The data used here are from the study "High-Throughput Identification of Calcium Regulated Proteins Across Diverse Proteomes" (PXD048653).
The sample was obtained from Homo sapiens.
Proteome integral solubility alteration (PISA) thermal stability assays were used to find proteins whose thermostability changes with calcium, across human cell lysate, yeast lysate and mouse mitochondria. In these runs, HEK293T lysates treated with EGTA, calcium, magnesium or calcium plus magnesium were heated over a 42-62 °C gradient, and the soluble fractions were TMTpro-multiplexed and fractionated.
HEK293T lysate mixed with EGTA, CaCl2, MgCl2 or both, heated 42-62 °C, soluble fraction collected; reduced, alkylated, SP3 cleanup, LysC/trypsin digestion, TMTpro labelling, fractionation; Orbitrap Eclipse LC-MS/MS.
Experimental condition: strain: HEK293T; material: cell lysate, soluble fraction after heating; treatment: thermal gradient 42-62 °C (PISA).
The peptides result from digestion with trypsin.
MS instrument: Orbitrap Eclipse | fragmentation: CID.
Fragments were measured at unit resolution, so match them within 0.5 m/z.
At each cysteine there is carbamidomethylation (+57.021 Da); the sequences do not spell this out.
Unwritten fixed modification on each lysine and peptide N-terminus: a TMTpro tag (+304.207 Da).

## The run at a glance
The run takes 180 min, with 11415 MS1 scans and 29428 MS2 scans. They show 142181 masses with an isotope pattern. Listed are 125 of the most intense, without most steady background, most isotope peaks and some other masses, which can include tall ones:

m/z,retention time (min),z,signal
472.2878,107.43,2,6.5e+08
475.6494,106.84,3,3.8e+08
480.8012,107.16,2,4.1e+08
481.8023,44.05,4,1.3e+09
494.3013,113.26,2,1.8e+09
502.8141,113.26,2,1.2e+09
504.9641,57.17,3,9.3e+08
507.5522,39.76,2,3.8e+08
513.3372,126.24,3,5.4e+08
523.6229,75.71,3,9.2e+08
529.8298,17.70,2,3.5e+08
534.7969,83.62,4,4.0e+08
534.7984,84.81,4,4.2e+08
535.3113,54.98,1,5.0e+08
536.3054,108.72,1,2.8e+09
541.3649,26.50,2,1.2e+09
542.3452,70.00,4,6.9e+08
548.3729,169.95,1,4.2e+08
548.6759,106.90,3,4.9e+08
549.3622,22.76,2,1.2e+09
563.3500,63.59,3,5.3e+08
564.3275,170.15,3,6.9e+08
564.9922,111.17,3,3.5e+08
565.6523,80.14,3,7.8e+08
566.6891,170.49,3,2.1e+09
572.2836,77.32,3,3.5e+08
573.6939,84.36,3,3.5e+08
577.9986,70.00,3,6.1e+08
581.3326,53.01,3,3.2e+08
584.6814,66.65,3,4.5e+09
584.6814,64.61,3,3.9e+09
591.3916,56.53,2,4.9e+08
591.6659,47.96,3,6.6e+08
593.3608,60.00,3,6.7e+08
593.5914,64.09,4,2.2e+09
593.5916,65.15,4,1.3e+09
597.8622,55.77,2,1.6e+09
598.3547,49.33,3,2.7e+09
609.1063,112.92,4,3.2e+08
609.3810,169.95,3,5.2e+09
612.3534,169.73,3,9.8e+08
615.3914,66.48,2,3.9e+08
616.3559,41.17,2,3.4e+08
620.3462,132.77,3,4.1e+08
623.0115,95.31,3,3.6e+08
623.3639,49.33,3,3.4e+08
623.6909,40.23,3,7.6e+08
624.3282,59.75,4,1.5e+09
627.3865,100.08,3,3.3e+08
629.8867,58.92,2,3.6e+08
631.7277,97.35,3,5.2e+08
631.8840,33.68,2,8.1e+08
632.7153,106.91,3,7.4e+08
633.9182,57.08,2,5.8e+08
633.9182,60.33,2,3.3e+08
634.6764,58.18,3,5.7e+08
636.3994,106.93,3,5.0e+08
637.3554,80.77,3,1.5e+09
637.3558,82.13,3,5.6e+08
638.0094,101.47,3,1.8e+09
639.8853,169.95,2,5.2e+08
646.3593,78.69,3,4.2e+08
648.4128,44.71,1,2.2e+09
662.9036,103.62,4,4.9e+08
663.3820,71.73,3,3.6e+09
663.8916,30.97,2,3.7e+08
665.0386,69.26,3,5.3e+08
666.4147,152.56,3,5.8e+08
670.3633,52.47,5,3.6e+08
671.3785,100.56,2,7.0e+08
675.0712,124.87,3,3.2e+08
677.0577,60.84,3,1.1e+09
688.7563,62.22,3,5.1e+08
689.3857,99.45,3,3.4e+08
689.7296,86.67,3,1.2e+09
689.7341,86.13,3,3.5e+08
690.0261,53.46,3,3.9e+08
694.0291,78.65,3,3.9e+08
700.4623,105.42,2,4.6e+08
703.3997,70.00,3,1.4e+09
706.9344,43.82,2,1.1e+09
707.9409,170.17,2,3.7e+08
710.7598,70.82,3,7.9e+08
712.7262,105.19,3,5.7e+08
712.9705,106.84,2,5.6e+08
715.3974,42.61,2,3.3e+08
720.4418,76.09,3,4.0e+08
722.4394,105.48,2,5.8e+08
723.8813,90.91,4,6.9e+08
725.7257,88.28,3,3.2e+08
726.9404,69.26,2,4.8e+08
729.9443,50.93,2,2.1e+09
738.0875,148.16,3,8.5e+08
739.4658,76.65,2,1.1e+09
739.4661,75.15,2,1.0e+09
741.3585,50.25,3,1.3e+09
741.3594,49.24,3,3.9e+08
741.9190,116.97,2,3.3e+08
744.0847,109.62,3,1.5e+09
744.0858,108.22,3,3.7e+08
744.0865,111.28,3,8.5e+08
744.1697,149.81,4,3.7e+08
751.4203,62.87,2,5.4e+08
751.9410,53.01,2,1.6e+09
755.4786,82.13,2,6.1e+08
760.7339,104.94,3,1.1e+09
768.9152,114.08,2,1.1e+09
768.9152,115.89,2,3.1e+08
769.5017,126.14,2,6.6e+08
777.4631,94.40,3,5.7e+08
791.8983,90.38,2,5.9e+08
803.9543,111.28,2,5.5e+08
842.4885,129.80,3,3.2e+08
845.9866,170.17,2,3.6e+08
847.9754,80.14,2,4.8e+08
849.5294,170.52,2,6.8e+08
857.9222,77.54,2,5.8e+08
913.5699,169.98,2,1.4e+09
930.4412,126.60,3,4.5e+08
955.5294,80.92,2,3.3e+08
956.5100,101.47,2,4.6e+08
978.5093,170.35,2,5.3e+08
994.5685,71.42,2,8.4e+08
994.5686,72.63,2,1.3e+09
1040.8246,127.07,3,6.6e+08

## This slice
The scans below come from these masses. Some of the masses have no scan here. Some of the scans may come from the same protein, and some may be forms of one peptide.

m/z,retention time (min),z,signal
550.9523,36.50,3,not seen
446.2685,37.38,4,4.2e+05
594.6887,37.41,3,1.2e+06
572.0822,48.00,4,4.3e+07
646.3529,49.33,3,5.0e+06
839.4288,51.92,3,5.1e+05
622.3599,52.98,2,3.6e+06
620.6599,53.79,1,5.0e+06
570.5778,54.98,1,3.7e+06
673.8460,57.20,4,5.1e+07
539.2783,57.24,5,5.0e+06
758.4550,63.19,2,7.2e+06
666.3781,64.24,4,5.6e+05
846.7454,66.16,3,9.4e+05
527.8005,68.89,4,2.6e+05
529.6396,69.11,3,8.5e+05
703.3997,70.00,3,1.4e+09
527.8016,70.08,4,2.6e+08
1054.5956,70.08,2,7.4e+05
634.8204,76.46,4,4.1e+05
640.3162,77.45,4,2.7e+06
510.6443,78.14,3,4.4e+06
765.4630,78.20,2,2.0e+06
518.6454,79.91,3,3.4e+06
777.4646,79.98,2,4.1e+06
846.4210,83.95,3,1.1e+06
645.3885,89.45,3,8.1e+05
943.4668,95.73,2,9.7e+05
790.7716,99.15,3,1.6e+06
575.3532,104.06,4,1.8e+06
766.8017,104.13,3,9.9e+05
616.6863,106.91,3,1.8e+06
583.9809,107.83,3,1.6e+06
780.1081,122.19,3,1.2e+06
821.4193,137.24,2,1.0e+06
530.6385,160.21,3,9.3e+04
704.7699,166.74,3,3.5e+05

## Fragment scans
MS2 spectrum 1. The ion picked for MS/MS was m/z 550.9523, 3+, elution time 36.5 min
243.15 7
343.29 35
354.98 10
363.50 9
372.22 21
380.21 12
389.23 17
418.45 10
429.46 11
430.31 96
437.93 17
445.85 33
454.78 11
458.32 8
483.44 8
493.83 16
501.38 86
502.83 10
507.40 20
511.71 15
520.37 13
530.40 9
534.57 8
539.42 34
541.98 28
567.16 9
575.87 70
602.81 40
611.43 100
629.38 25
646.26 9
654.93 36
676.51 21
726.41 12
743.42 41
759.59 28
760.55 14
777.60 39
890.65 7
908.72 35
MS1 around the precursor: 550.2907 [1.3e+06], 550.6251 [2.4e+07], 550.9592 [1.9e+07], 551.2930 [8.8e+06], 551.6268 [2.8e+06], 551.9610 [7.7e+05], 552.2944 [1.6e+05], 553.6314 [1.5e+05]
Fragment annotation: {"y3 +PAR": 343.29, "y4 +S": 430.31, "y5 +A": 501.38, "y6 +Q": 629.38, "y7 +N": 743.42, "y7++": 372.22, "y8++ +M": 437.93, "b1 +I": 418.45, "b3 +EE": 676.51, "b4 +T": 777.60, "b6++ +MN": 511.71, "b7++ +Q": 575.87, "b8++ +A": 611.43, "b9++ +S": 654.93, "y5-H2O": 483.44, "y7-NH3": 726.41, "b4-H2O": 759.59, "b5-H2O": 890.65, "b6-H2O++": 502.83, "b4-H2O isotope": 760.55}
Potential peptides:
1. IEETMNQASPAR [0.99]
Protein: Calcium-dependent secretion activator 2 (CADPS2, Q86UW7)

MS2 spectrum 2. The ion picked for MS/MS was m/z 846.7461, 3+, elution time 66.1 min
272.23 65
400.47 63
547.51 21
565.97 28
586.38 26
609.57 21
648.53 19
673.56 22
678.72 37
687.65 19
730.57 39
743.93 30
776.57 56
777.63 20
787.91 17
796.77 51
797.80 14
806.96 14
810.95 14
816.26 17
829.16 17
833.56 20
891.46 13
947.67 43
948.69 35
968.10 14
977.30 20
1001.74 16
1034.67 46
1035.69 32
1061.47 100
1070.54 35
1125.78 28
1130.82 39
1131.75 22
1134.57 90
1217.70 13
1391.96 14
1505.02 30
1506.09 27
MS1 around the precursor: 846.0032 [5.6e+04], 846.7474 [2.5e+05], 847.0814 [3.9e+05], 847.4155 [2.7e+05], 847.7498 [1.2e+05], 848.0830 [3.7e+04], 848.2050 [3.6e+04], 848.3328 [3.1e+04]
Fragment annotation: {"y2 +PR": 272.23, "y3 +Q": 400.47, "y4 +W": 586.38, "y5 +S": 673.56, "y6 +G": 730.57, "y8 +GC": 947.67, "y9 +S": 1034.67, "b2 +EL": 547.51, "b3 +T": 648.53, "b4 +Q": 776.57, "b5 +G": 833.56, "b7 +PA": 1001.74, "b8 +E": 1130.82, "b11 +SSS": 1391.96, "b12 +L": 1505.02, "b13++ +S": 796.77, "b17++": 977.30, "b11-H2O++": 687.65, "b14-H2O++": 816.26, "b17-H2O++": 968.10, "b18-H2O++": 1061.47, "y11-NH3 or b9": 1217.70, "b4 isotope": 777.63, "y9 isotope": 1035.69, "b8 isotope": 1131.75, "b12 isotope": 1506.09}
Potential peptides:
1. ELTQGPAESSSLSGCGSWQPR [0.99]
Protein: Folliculin (FLCN, Q8NFG4)

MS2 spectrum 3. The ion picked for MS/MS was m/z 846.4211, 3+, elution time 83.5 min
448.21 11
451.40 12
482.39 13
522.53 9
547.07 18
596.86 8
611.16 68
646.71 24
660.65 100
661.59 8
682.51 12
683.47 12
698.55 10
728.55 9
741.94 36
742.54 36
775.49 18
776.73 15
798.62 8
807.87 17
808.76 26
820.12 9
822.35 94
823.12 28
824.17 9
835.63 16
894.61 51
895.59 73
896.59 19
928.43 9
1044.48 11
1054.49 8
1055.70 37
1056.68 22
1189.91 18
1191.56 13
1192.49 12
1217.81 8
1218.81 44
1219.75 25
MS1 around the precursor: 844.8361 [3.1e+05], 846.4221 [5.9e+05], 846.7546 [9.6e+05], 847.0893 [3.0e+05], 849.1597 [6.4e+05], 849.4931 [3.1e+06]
Fragment annotation: {"y1 +K": 451.40, "y2 +A": 522.53, "y3 +C": 682.51, "y5 +PD": 894.61, "y6 +C": 1054.49, "y7 +Y": 1217.81, "b3 +FVF": 698.55, "b4 +H": 835.63, "b5++ +Q": 482.39, "b6++ +E": 547.07, "b7++ +Q[Deamidated]": 611.16, "b8++ +V": 660.65, "b9++ +Y": 742.54, "b10++ +C": 822.35, "b12++ +PD": 928.43}
Potential peptides:
1. FVFHQEQ[Deamidated]VYCPDCAK [0.55]
2. FVFHQ[Deamidated]EQVYCPDCAK [0.35]
3. none of these [0.10]
The doubt is over which residue is modified.
Protein: Isoform 1 of Four and a half LIM domains protein 1 (FHL1, Q13642-1) (or a close relative)

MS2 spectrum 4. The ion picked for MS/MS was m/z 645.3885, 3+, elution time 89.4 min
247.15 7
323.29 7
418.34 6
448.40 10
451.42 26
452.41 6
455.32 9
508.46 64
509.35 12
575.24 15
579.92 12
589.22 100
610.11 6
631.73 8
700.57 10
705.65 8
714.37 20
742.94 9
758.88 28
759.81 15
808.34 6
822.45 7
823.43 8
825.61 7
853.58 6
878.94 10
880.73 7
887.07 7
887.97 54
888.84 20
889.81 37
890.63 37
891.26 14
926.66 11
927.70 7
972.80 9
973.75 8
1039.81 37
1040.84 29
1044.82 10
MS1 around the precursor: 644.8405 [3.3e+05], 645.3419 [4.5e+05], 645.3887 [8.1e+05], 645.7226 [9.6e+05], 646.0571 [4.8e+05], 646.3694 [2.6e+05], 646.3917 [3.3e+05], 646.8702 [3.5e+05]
Fragment annotation: {"y1 +K": 451.42, "y2 +G": 508.46, "y3++ +H": 323.29, "y5++ +HL": 448.40, "y10++": 758.88, "b1 +I": 418.34, "b5": 926.66, "b6 +L": 1039.81, "b7++ +H": 589.22, "b9++ +LH": 714.37, "b7-H2O++": 579.92, "y1 isotope": 452.41, "y2 isotope": 509.35, "b5 isotope": 927.70, "b6 isotope": 1040.84}
Potential peptides:
1. IYPTFLHLHGK [0.99]
Protein: FACT complex subunit SSRP1 (SSRP1, Q08945)

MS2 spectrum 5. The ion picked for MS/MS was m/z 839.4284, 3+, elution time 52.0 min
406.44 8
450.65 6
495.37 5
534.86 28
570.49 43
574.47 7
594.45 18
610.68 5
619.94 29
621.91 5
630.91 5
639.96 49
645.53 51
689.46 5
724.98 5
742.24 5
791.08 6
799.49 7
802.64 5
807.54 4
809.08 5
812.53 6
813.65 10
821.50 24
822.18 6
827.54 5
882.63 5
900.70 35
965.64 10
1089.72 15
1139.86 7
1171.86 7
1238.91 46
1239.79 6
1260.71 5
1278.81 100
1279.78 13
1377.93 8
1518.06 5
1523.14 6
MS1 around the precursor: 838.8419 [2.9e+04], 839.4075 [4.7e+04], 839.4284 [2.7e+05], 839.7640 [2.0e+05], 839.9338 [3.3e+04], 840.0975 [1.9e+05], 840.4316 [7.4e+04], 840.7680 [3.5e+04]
Fragment annotation: {"y8": 821.50, "y10 +GS": 965.64, "y13 +PSE": 1278.81, "y13++": 639.96, "y14 +V": 1377.93, "y15++ +A": 724.98, "y17++ +PA": 809.08, "b1 +T": 406.44, "b3 +PA": 574.47, "b4 +A": 645.53, "b6 +PA": 813.65, "b7 +S": 900.70, "b9++ +PA": 534.86, "b10 +A": 1139.86, "b10++": 570.49, "b11 +V": 1238.91, "b11++": 619.94, "b23++": 1171.86, "y13-H2O": 1260.71, "y13-H2O++": 630.91, "b7-H2O": 882.63, "b11 isotope": 1239.79, "y13 isotope": 1279.78}
Potential peptides:
1. TPAAPASPAAVPSEGSGGSTTGWR [0.99]
Protein: Major centromere autoantigen B (CENPB, P07199)

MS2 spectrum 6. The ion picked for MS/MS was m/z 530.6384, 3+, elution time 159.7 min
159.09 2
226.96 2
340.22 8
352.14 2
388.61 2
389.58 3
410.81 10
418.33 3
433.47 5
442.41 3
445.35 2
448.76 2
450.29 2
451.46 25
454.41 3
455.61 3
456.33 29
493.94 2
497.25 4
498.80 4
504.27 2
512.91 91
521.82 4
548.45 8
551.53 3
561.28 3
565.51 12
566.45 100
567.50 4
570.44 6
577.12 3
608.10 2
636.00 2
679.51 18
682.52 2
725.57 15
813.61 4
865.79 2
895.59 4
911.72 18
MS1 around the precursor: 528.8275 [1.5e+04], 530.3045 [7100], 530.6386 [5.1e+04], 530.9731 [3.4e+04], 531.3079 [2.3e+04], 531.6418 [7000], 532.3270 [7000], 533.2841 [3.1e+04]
Fragment annotation: {"y1 +K": 451.46, "y2 +D": 566.45, "y3 +I": 679.51, "y3++": 340.22, "b1 +L": 418.33, "b2 +F": 565.51, "b3 +C": 725.57, "b4 +W": 911.72, "b4++": 456.33, "b5++ +I": 512.91, "b6++ +D": 570.44, "imm. W": 159.09, "y2 isotope": 567.50}
Potential peptides:
1. LFCWIDK [0.50]
2. LFCWLDK [0.50]
The I/L forms fit the peaks equally well.
Protein: Phosphatidylinositol transfer protein beta isoform (PITPNB, P48739) (or a close relative)

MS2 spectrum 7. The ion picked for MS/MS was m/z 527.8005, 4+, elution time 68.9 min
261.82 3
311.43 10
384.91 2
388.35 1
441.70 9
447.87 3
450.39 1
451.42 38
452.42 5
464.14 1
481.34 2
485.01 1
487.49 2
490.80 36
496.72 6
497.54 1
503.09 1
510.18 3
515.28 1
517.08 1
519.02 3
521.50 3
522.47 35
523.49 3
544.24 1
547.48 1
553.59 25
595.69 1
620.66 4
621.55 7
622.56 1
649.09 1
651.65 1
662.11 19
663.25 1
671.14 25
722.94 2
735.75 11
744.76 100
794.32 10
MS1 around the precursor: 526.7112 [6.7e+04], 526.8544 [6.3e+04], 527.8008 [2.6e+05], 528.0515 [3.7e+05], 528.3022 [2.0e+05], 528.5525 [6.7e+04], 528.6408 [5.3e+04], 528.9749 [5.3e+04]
Fragment annotation: {"y1 +K": 451.42, "y2 +A": 522.47, "y2++": 261.82, "y3 +V": 621.55, "y3++": 311.43, "b8++": 620.66, "b9++ +T": 671.14, "b10++ +F": 744.76, "b11++ +V": 794.32, "b9-H2O++": 662.11, "b10-H2O++": 735.75, "y1 isotope": 452.42, "y3 isotope": 622.56}
Potential peptides:
1. CLHPLANETFVAK [0.95]
Protein: Isoform 1 of Four and a half LIM domains protein 1 (FHL1, Q13642-1) (or a close relative)

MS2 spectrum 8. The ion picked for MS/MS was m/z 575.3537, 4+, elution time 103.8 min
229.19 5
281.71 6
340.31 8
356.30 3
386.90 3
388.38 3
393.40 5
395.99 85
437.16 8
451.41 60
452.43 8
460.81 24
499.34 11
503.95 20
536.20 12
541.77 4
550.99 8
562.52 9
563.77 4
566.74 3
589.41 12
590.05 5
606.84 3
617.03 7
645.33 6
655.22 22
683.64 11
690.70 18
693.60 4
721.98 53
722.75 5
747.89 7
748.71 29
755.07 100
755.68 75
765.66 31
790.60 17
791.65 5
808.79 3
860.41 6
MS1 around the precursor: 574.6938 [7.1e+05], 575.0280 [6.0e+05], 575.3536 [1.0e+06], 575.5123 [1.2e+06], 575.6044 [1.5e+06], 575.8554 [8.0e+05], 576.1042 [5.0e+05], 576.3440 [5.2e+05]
Fragment annotation: {"y1 +K": 451.41, "y3 +LE": 693.60, "y4 +P": 790.60, "y4++": 395.99, "b5++": 589.41, "b6++ +M": 655.22, "b7++ +A": 690.70, "b8++ +E": 755.07, "y1 isotope": 452.43, "y4 isotope": 791.65}
Potential peptides:
1. KIEVVMAEPLEK [0.99]
Protein: Protein furry homolog-like (FRYL, O94915)

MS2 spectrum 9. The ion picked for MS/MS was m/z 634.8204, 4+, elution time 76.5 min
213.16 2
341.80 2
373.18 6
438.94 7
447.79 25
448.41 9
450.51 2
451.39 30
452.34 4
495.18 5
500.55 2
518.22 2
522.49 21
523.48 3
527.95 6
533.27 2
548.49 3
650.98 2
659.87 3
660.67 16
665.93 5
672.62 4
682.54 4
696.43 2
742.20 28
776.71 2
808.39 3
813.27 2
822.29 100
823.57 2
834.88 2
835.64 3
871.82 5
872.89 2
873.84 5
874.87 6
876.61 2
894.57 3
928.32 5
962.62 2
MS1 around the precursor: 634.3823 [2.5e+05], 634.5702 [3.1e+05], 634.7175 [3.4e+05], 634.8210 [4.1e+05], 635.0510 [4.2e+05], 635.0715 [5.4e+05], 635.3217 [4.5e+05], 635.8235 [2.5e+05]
Fragment annotation: {"y1 +K": 451.39, "y2 +A": 522.49, "y3 +C": 682.54, "y3++": 341.80, "y5 +PD": 894.57, "y5++": 447.79, "y6++ +C": 527.95, "b4": 835.64, "b8++": 660.67, "b9++ +Y": 742.20, "b10++ +C": 822.29}
Potential peptides:
1. FVFHQEQVYCPDCAK [0.99]
Protein: Isoform 1 of Four and a half LIM domains protein 1 (FHL1, Q13642-1) (or a close relative)

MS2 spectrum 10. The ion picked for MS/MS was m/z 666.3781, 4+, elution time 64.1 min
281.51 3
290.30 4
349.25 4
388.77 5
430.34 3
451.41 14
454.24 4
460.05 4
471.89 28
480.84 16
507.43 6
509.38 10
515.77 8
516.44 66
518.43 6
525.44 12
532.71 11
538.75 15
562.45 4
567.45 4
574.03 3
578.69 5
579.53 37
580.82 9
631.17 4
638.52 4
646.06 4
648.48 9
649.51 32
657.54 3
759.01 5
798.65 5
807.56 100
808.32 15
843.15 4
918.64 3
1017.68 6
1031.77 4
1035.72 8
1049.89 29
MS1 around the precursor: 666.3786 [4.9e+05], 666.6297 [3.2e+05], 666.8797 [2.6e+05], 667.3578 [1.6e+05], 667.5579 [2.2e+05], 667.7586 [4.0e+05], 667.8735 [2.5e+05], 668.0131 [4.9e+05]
Fragment annotation: {"y1 +K": 451.41, "y2 +Q": 579.53, "y2++": 290.30, "y8++": 532.71, "y9++ +P": 580.82, "y13++": 759.01, "y14++ +P": 807.56, "y15++ +A": 843.15, "b8": 1049.89, "b8++": 525.44, "y2-NH3": 562.45, "y14-H2O++": 798.65, "b8-H2O": 1031.77}
Potential peptides:
1. LVSTATTAPPSTAPSGPGSVQK [0.90]
Protein: Transcription initiation factor TFIID subunit 6 (TAF6, P49848)

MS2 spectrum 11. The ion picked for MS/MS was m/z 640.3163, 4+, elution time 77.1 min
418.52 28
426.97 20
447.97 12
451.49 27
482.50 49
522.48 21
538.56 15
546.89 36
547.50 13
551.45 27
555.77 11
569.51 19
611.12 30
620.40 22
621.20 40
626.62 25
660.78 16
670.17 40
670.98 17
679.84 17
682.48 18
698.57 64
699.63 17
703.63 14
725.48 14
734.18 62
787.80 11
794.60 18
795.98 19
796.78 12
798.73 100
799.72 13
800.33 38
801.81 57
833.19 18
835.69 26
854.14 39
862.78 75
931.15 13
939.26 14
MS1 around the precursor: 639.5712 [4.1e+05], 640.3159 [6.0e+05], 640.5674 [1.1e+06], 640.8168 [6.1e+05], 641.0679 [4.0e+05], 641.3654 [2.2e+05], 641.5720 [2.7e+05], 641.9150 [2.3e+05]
Fragment annotation: -
Potential peptides: unassigned

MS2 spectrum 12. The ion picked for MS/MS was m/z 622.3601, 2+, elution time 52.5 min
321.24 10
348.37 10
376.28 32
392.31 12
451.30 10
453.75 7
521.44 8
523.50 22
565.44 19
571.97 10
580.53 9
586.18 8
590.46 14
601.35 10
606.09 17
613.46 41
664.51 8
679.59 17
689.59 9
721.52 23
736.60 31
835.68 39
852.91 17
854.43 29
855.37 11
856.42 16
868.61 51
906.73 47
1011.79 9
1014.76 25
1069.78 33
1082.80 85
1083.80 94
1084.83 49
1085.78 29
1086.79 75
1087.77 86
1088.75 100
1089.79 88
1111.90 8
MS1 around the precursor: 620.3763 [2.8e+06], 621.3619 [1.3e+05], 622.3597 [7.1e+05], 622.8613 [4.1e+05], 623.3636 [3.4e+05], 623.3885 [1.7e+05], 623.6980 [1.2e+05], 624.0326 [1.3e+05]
Fragment annotation: {"y5": 565.44, "y6 +V": 664.51, "y7 +G": 721.52, "y8 +F": 868.61, "b1 +A": 376.28, "b2 +F": 523.50, "b3 +G": 580.53, "b4 +V": 679.59, "b5 +G": 736.60, "b6 +V": 835.68, "b7 +A": 906.73, "b8 +Y": 1069.78, "y2-NH3": 321.24, "y3-NH3": 392.31, "a1": 348.37, "precursor-H2O++": 613.46}
Potential peptides:
1. AFGVGVAYR [0.99]
Protein: Fibronectin type III and SPRY domain-containing protein 1 (FSD1, Q9BTV5)

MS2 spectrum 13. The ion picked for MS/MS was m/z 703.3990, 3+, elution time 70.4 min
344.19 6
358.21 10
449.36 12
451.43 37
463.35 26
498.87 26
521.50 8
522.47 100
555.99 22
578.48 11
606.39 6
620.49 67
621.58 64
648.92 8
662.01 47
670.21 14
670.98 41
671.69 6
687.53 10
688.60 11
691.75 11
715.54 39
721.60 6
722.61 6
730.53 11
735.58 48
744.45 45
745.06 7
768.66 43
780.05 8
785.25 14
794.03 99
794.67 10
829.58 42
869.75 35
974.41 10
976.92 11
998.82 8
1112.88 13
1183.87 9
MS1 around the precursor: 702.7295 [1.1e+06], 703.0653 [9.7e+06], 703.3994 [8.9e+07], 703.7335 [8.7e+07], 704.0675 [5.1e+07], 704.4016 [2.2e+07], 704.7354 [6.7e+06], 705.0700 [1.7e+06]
The same neutral mass as scan 7, in a different charge state, but 2 min later. Recurring here: scan 7's b8++, b9++, b10++, b11++, y1, y2 and y3.
Fragment annotation: {"y1 +K": 451.43, "y2 +A": 522.47, "y3 +V": 621.58, "y4 +F": 768.66, "y5 +T": 869.75, "y6 +E": 998.82, "y7 +N": 1112.88, "y8 +A": 1183.87, "y9++ +L": 648.92, "b2 +CL": 578.48, "b3 +H": 715.54, "b3++": 358.21, "b5++ +PL": 463.35, "b6++ +A": 498.87, "b7++ +N": 555.99, "b8++ +E": 620.49, "b9++ +T": 670.98, "b10++ +F": 744.45, "b11++ +V": 794.03, "b12++ +A": 829.58, "y10-H2O++": 688.60, "b9-H2O++": 662.01, "b10-H2O++": 735.58, "b11-H2O++": 785.25, "a3": 687.53}
Potential peptides:
1. CLHPLANETFVAK [0.99]
Protein: Isoform 1 of Four and a half LIM domains protein 1 (FHL1, Q13642-1) (or a close relative)

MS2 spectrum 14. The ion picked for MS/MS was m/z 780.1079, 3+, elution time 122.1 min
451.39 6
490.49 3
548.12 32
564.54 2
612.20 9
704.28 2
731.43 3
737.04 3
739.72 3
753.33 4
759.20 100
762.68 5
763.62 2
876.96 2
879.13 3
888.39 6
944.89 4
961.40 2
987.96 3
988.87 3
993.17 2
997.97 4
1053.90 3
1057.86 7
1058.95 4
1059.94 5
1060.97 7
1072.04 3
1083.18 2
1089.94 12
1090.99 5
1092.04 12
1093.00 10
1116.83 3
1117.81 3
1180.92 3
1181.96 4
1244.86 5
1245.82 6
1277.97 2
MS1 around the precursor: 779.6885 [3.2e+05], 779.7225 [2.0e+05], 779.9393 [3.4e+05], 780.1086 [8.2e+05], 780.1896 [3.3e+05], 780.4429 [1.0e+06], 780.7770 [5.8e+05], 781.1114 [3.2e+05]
Fragment annotation: {"b3++ +LKE": 490.49, "b4++ +D": 548.12, "b5++ +Q": 612.20, "b7++ +PW": 753.33}
Potential peptides:
1. LKEDQPWM[Oxidation]VIEGIR [0.98]
Protein: Fibronectin type III and SPRY domain-containing protein 1 (FSD1, Q9BTV5)

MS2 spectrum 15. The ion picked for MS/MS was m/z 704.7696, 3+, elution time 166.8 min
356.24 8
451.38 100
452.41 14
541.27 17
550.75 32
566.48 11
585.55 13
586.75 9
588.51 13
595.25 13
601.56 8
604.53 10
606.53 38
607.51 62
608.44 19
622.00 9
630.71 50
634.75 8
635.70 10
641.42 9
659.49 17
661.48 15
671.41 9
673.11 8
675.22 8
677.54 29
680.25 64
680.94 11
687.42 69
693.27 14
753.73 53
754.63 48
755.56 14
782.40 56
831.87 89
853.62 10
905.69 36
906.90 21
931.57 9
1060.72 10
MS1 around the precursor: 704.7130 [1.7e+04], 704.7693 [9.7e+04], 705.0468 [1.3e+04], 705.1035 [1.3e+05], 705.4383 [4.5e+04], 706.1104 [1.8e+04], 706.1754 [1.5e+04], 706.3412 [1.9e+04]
Fragment annotation: -
Potential peptides: unknown

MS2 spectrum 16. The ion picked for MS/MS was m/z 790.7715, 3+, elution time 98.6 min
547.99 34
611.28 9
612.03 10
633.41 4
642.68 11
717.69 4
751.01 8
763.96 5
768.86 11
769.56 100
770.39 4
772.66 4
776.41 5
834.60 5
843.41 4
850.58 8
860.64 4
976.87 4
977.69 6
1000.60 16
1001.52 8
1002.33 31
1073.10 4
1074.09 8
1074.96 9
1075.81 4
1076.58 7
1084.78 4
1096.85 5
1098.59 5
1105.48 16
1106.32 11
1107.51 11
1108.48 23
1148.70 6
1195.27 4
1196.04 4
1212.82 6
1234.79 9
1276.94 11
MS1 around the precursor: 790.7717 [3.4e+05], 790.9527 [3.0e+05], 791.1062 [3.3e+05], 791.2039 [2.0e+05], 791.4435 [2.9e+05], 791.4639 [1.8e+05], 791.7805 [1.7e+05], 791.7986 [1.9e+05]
Relative to scan 14, this peptide measures about 31.99 Da heavier. Recurring here: that scan's b4++ and b5++. Moved by the same mass, divided by the ion's charge: scan 14's b7++ to 769.56.
Fragment annotation: {"y9": 1148.70, "y10 +Q": 1276.94, "b2 +LK": 850.58, "b4++ +ED": 547.99, "b5++ +Q": 612.03, "b7++ +PW[Dioxidation]": 769.56}
Potential peptides:
1. LKEDQPW[Dioxidation]M[Oxidation]VIEGIR [0.85]
2. none of these [0.15]
Protein: Fibronectin type III and SPRY domain-containing protein 1 (FSD1, Q9BTV5)

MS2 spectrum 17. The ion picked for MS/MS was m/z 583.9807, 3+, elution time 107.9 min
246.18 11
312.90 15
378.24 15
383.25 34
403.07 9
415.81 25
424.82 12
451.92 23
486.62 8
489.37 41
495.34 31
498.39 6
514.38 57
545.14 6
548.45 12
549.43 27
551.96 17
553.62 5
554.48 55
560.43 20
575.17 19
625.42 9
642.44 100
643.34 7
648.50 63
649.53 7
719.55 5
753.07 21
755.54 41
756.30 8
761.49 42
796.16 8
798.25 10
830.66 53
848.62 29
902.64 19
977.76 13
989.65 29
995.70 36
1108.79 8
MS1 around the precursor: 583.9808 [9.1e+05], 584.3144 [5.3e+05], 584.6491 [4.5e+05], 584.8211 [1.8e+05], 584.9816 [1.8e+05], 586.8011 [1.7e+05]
Fragment annotation: {"y2 +RA": 246.18, "y3 +H": 383.25, "y4 +M": 514.38, "y5 +Q": 642.44, "y6 +I": 755.54, "y6++": 378.24, "y7 +F": 902.64, "y7++": 451.92, "y8 +S": 989.65, "y8++": 495.34, "y9++ +L": 551.96, "b2 +ED": 549.43, "b3 +V": 648.50, "b4 +L": 761.49, "b5 +S": 848.62, "b6 +F": 995.70, "b6++": 498.39, "b7 +I": 1108.79, "b10++ +QMH": 753.07, "y5-NH3": 625.42, "y8-H2O++": 486.62, "b6-H2O": 977.76, "b6-H2O++": 489.37, "b11+++ or b7++": 554.48, "b5-H2O or b11++": 830.66, "y5 isotope": 643.34, "b3 isotope": 649.53}
Potential peptides:
1. EDVLSFIQMHRA [0.99]
Protein: Cap-specific mRNA (nucleoside-2'-O-)-methyltransferase 1 (CMTR1, Q8N1G2)

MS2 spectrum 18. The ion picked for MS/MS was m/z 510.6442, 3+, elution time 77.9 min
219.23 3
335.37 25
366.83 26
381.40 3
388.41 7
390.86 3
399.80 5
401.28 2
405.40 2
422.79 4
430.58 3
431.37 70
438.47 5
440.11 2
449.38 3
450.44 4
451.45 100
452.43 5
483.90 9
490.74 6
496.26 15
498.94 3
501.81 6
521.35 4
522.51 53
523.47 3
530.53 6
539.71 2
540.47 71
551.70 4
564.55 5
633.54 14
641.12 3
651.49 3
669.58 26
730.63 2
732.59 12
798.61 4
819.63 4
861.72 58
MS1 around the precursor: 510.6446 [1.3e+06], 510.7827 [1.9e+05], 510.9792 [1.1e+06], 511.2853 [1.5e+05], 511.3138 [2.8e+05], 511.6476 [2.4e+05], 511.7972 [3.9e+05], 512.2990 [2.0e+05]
Fragment annotation: {"y1 +K": 451.45, "y2 +A": 522.51, "y3 +F": 669.58, "y3++": 335.37, "y4 +E": 798.61, "y4++": 399.80, "y5++ +V": 449.38, "b3 +TIN": 633.54, "b4 +V": 732.59, "b4++": 366.83, "b5 +E": 861.72, "b5++": 431.37, "b7++ +FA": 540.47, "y1 isotope": 452.43, "y2 isotope": 523.47}
Potential peptides:
1. TINVEFAK [0.99]
Protein: RNA-binding protein 10 (RBM10, P98175)

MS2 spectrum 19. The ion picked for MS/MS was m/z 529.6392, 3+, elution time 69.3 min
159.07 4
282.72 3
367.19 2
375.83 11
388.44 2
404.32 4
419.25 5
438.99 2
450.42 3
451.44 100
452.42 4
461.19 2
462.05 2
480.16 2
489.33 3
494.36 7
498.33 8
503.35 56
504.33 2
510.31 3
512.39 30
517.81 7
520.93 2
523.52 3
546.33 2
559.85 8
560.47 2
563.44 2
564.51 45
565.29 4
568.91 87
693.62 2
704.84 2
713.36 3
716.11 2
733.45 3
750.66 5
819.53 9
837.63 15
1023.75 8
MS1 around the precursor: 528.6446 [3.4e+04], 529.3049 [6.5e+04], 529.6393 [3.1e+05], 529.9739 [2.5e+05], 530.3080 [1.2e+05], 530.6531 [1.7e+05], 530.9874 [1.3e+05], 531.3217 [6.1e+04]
Fragment annotation: {"y1 +K": 451.44, "y2 +L": 564.51, "b1 +V": 404.32, "b4 +SSD": 693.62, "b7 +GSW": 1023.75, "b7++": 512.39, "b8++ +L": 568.91, "b6-H2O": 819.53, "b7-H2O++": 503.35, "b8-H2O++": 559.85, "b5++ or y3++": 375.83, "y4 or b6": 837.63, "imm. W": 159.07, "y1 isotope": 452.42}
Potential peptides:
1. VSSDGSWLK [0.99]
Protein: Ras GTPase-activating-like protein IQGAP2 (IQGAP2, Q13576)

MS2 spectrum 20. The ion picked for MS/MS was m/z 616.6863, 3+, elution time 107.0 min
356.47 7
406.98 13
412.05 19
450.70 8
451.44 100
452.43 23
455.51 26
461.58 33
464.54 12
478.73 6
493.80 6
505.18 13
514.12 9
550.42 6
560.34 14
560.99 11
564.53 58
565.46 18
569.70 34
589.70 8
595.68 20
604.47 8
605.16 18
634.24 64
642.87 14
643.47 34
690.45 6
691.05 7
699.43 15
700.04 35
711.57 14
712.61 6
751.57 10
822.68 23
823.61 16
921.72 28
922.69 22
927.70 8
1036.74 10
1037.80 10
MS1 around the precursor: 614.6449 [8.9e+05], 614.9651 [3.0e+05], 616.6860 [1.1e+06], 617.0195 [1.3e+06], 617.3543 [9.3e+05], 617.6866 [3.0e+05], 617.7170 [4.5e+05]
Fragment annotation: {"y1 +K": 451.44, "y2 +L": 564.53, "y3 +M[Oxidation]": 711.57, "y3++": 356.47, "y4++ +T": 406.98, "y5 +D": 927.70, "y5++": 464.54, "y6++ +V": 514.12, "b3 +EGI": 604.47, "b4 +F": 751.57, "b5 +A": 822.68, "b5++": 412.05, "b6 +V": 921.72, "b6++": 461.58, "b7 +D": 1036.74, "b8++ +T": 569.70, "b9++ +M[Oxidation]": 642.87, "b10++ +L": 699.43, "y5-H2O++": 455.51, "b9-H2O++": 634.24, "b10-H2O++": 690.45, "y1 isotope": 452.43, "y2 isotope": 565.46, "y3 isotope": 712.61, "b5 isotope": 823.61}
Potential peptides:
1. EGIFAVDTM[Oxidation]LK [0.99]
Protein: E3 ubiquitin-protein ligase TRIP12 (TRIP12, Q14669)

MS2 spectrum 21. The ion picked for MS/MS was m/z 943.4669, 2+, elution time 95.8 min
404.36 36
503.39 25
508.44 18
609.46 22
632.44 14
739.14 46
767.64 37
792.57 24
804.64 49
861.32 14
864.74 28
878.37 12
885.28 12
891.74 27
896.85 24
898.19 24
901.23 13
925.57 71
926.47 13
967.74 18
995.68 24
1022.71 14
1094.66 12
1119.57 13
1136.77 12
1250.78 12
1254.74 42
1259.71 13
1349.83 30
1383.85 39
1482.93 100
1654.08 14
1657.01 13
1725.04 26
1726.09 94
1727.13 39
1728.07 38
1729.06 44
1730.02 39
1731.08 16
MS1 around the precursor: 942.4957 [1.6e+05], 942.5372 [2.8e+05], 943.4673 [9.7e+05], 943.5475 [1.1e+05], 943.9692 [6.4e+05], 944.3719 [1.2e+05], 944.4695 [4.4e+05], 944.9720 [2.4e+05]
Fragment annotation: {"y7": 864.74, "y8 +M": 995.68, "y9 +V": 1094.66, "y10 +C": 1254.74, "y11 +E": 1383.85, "y12 +V": 1482.93, "b1 +V": 404.36, "b2 +V": 503.39, "b3 +E": 632.44, "b4 +C": 792.57, "b5 +V": 891.74, "b6 +M": 1022.71, "b7 +N": 1136.77, "b8 +N": 1250.78, "b9 +V": 1349.83}
Potential peptides:
1. VVECVMNNVTCTR [0.99]
Protein: Fatty acid-binding protein 5 (FABP5, Q01469)

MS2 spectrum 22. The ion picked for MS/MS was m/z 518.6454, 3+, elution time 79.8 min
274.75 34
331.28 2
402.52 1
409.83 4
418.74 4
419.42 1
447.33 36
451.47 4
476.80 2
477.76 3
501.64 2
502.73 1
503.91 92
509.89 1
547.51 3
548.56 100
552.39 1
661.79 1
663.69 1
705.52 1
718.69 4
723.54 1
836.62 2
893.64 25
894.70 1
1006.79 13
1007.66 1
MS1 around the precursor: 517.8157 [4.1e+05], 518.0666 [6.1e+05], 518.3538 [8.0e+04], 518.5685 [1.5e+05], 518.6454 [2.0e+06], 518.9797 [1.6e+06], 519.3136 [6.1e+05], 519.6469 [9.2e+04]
Fragment annotation: {"y1 +K": 451.47, "y2 +P": 548.56, "y2++": 274.75, "y3++ +L": 331.28, "y4 +G": 718.69, "b4": 723.54, "b5 +I": 836.62, "b5++": 418.74, "b6 +G": 893.64, "b6++": 447.33, "b7 +L": 1006.79, "b7++": 503.91, "b5-H2O++": 409.83, "b6 isotope": 894.70, "b7 isotope": 1007.66}
Potential peptides:
1. AMESIGLPK [0.99]
Protein: Ras GTPase-activating-like protein IQGAP2 (IQGAP2, Q13576)

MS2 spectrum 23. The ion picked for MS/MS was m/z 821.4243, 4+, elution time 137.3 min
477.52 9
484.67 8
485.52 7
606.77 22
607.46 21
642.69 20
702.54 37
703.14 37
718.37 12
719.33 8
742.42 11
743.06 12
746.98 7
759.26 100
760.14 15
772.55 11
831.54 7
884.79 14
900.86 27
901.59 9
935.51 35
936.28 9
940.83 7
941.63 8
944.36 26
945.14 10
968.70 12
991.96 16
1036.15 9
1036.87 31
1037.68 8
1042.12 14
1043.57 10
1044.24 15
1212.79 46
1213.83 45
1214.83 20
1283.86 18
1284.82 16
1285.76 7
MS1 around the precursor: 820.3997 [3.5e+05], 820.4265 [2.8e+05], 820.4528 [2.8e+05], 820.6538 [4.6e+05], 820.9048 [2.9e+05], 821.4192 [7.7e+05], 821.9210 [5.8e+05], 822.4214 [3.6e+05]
Fragment annotation: {"y5": 718.37, "y6 +I": 831.54, "y7 +H": 968.70, "y9 +PF": 1212.79, "y10 +A": 1283.86, "y10++": 642.69, "y12++ +SI": 742.42, "y16++": 940.83, "b3++ +TKD": 477.52, "b7++": 702.54, "b8++ +L": 759.26, "b11++ +PAD": 900.86, "b12++ +S": 944.36, "b14++ +IA": 1036.15, "b13-H2O++": 991.96, "y10 isotope": 1284.82}
Potential peptides:
1. TKDSTFDLPADSIAPFHICYYGR [0.99]
Protein: Cap-specific mRNA (nucleoside-2'-O-)-methyltransferase 1 (CMTR1, Q8N1G2)

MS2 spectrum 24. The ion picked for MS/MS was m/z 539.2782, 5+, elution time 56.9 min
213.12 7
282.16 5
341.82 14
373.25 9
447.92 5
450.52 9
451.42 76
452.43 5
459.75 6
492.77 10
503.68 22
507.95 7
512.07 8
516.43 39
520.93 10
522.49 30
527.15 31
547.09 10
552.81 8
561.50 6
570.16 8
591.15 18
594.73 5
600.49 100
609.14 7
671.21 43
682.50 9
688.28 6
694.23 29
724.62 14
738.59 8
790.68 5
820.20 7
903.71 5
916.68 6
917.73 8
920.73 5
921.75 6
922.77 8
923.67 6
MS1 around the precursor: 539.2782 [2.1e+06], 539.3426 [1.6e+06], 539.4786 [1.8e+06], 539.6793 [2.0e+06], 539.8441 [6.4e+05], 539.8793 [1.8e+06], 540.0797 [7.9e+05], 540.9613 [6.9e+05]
Compared with scan 9, the neutral mass is about 156.10 Da heavier. Recurring here: scan 9's y1, y2, y3, y3++ and y5++. Moved by the same mass, divided by the ion's charge: that scan's b8++ to 738.59 (b9++ here), b9++ to 820.20 (b10++ here).
Fragment annotation: {"y1 +K": 451.42, "y2 +A": 522.49, "y3 +C": 682.50, "y3++": 341.82, "y5++ +PD": 447.92, "b9++": 738.59, "b9+++": 492.77, "b10++ +Y": 820.20, "b10+++": 547.09, "b11+++ +C": 600.49, "b13+++ +PD": 671.21, "b14+++ +C": 724.62, "y1 isotope": 452.43}
Potential peptides:
1. RFVFHQEQVYCPDCAK [0.90]
Protein: Isoform 1 of Four and a half LIM domains protein 1 (FHL1, Q13642-1) (or a close relative)

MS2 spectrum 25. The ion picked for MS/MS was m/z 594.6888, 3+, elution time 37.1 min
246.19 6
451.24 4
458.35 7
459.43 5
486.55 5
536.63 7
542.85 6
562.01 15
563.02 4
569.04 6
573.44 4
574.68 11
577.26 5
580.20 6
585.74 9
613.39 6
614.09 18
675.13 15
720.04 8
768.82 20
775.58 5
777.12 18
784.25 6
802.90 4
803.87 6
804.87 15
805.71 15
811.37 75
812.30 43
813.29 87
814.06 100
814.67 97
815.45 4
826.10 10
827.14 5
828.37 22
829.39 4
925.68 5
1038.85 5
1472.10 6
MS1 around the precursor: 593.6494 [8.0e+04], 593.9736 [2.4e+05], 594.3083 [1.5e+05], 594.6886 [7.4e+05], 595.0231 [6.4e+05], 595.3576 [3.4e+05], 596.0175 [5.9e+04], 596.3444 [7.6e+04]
Fragment annotation: {"y5++": 486.55, "y6++ +I": 542.85, "y8++ +YT": 675.13, "b4": 811.37, "b5 +N": 925.68, "b8++ +IHK": 804.87, "b4 isotope": 812.30}
Potential peptides:
1. EYTINIHKR [0.90]
Protein: Large ribosomal subunit protein eL31 (RPL31, P62899)

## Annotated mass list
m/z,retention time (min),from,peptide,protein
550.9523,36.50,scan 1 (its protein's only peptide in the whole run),IEETMNQASPAR,CADPS2 (rests on one peptide)
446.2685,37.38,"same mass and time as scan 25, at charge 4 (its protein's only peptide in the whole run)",EYTINIHKR,RPL31 (rests on one peptide)
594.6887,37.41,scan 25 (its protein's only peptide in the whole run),EYTINIHKR,RPL31 (rests on one peptide)
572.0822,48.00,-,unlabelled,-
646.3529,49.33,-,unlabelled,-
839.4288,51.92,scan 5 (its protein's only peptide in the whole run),TPAAPASPAAVPSEGSGGSTTGWR,CENPB (rests on one peptide)
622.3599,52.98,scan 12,AFGVGVAYR,FSD1
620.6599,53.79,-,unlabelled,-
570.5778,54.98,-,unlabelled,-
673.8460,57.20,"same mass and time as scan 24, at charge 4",RFVFHQEQVYCPDCAK,FHL1 (or a close relative)
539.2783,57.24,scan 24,RFVFHQEQVYCPDCAK,FHL1 (or a close relative)
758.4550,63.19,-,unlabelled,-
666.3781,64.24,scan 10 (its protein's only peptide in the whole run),LVSTATTAPPSTAPSGPGSVQK,TAF6 (rests on one peptide)
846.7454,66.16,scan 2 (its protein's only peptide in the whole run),ELTQGPAESSSLSGCGSWQPR,FLCN (rests on one peptide)
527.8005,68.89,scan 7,CLHPLANETFVAK,FHL1 (or a close relative)
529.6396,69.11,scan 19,VSSDGSWLK,IQGAP2
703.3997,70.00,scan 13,CLHPLANETFVAK,FHL1 (or a close relative)
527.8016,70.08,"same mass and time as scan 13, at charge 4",CLHPLANETFVAK,FHL1 (or a close relative)
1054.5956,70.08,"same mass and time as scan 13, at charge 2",CLHPLANETFVAK,FHL1 (or a close relative)
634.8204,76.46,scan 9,FVFHQEQVYCPDCAK,FHL1 (or a close relative)
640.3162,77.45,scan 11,unlabelled,-
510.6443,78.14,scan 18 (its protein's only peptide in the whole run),TINVEFAK,RBM10 (rests on one peptide)
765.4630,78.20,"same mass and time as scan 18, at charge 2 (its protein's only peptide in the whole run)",TINVEFAK,RBM10 (rests on one peptide)
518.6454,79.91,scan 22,AMESIGLPK,IQGAP2
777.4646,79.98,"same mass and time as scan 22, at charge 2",AMESIGLPK,IQGAP2
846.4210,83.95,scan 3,FVFHQEQ[Deamidated]VYCPDCAK (site uncertain),FHL1 (or a close relative)
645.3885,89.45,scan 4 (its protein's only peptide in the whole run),IYPTFLHLHGK,SSRP1 (rests on one peptide)
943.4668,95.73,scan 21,VVECVMNNVTCTR,FABP5
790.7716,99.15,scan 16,LKEDQPW[Dioxidation]M[Oxidation]VIEGIR,FSD1
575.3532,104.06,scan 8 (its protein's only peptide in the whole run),KIEVVMAEPLEK,FRYL (rests on one peptide)
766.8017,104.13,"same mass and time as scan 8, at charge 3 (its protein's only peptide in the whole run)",KIEVVMAEPLEK,FRYL (rests on one peptide)
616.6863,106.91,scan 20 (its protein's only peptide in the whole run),EGIFAVDTM[Oxidation]LK,TRIP12 (rests on one peptide)
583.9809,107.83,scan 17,EDVLSFIQMHRA,CMTR1
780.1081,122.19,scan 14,LKEDQPWM[Oxidation]VIEGIR,FSD1
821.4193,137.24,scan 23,TKDSTFDLPADSIAPFHICYYGR,CMTR1
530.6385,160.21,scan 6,LFCWIDK (I or L uncertain),PITPNB (or a close relative)
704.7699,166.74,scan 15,unlabelled,-

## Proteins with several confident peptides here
- Scans 3, 7, 9, 13 and 24: 3 peptides of Isoform 1 of Four and a half LIM domains protein 1 (FHL1, Q13642-1). These scans cover residues 71-83 and 263-278 of its 280 residues. Each could also come from a close relative.
- Scans 12, 14 and 16: 2 peptides of Fibronectin type III and SPRY domain-containing protein 1 (FSD1, Q9BTV5). These scans cover residues 213-226 and 368-376 of its 496 residues.
- Scans 17 and 23: 2 peptides of Cap-specific mRNA (nucleoside-2'-O-)-methyltransferase 1 (CMTR1, Q8N1G2). These scans cover residues 776-798 and 824-835 of its 835 residues.
- Scans 19 and 22: 2 peptides of Ras GTPase-activating-like protein IQGAP2 (IQGAP2, Q13576). These scans cover residues 119-127 and 594-602 of its 1575 residues.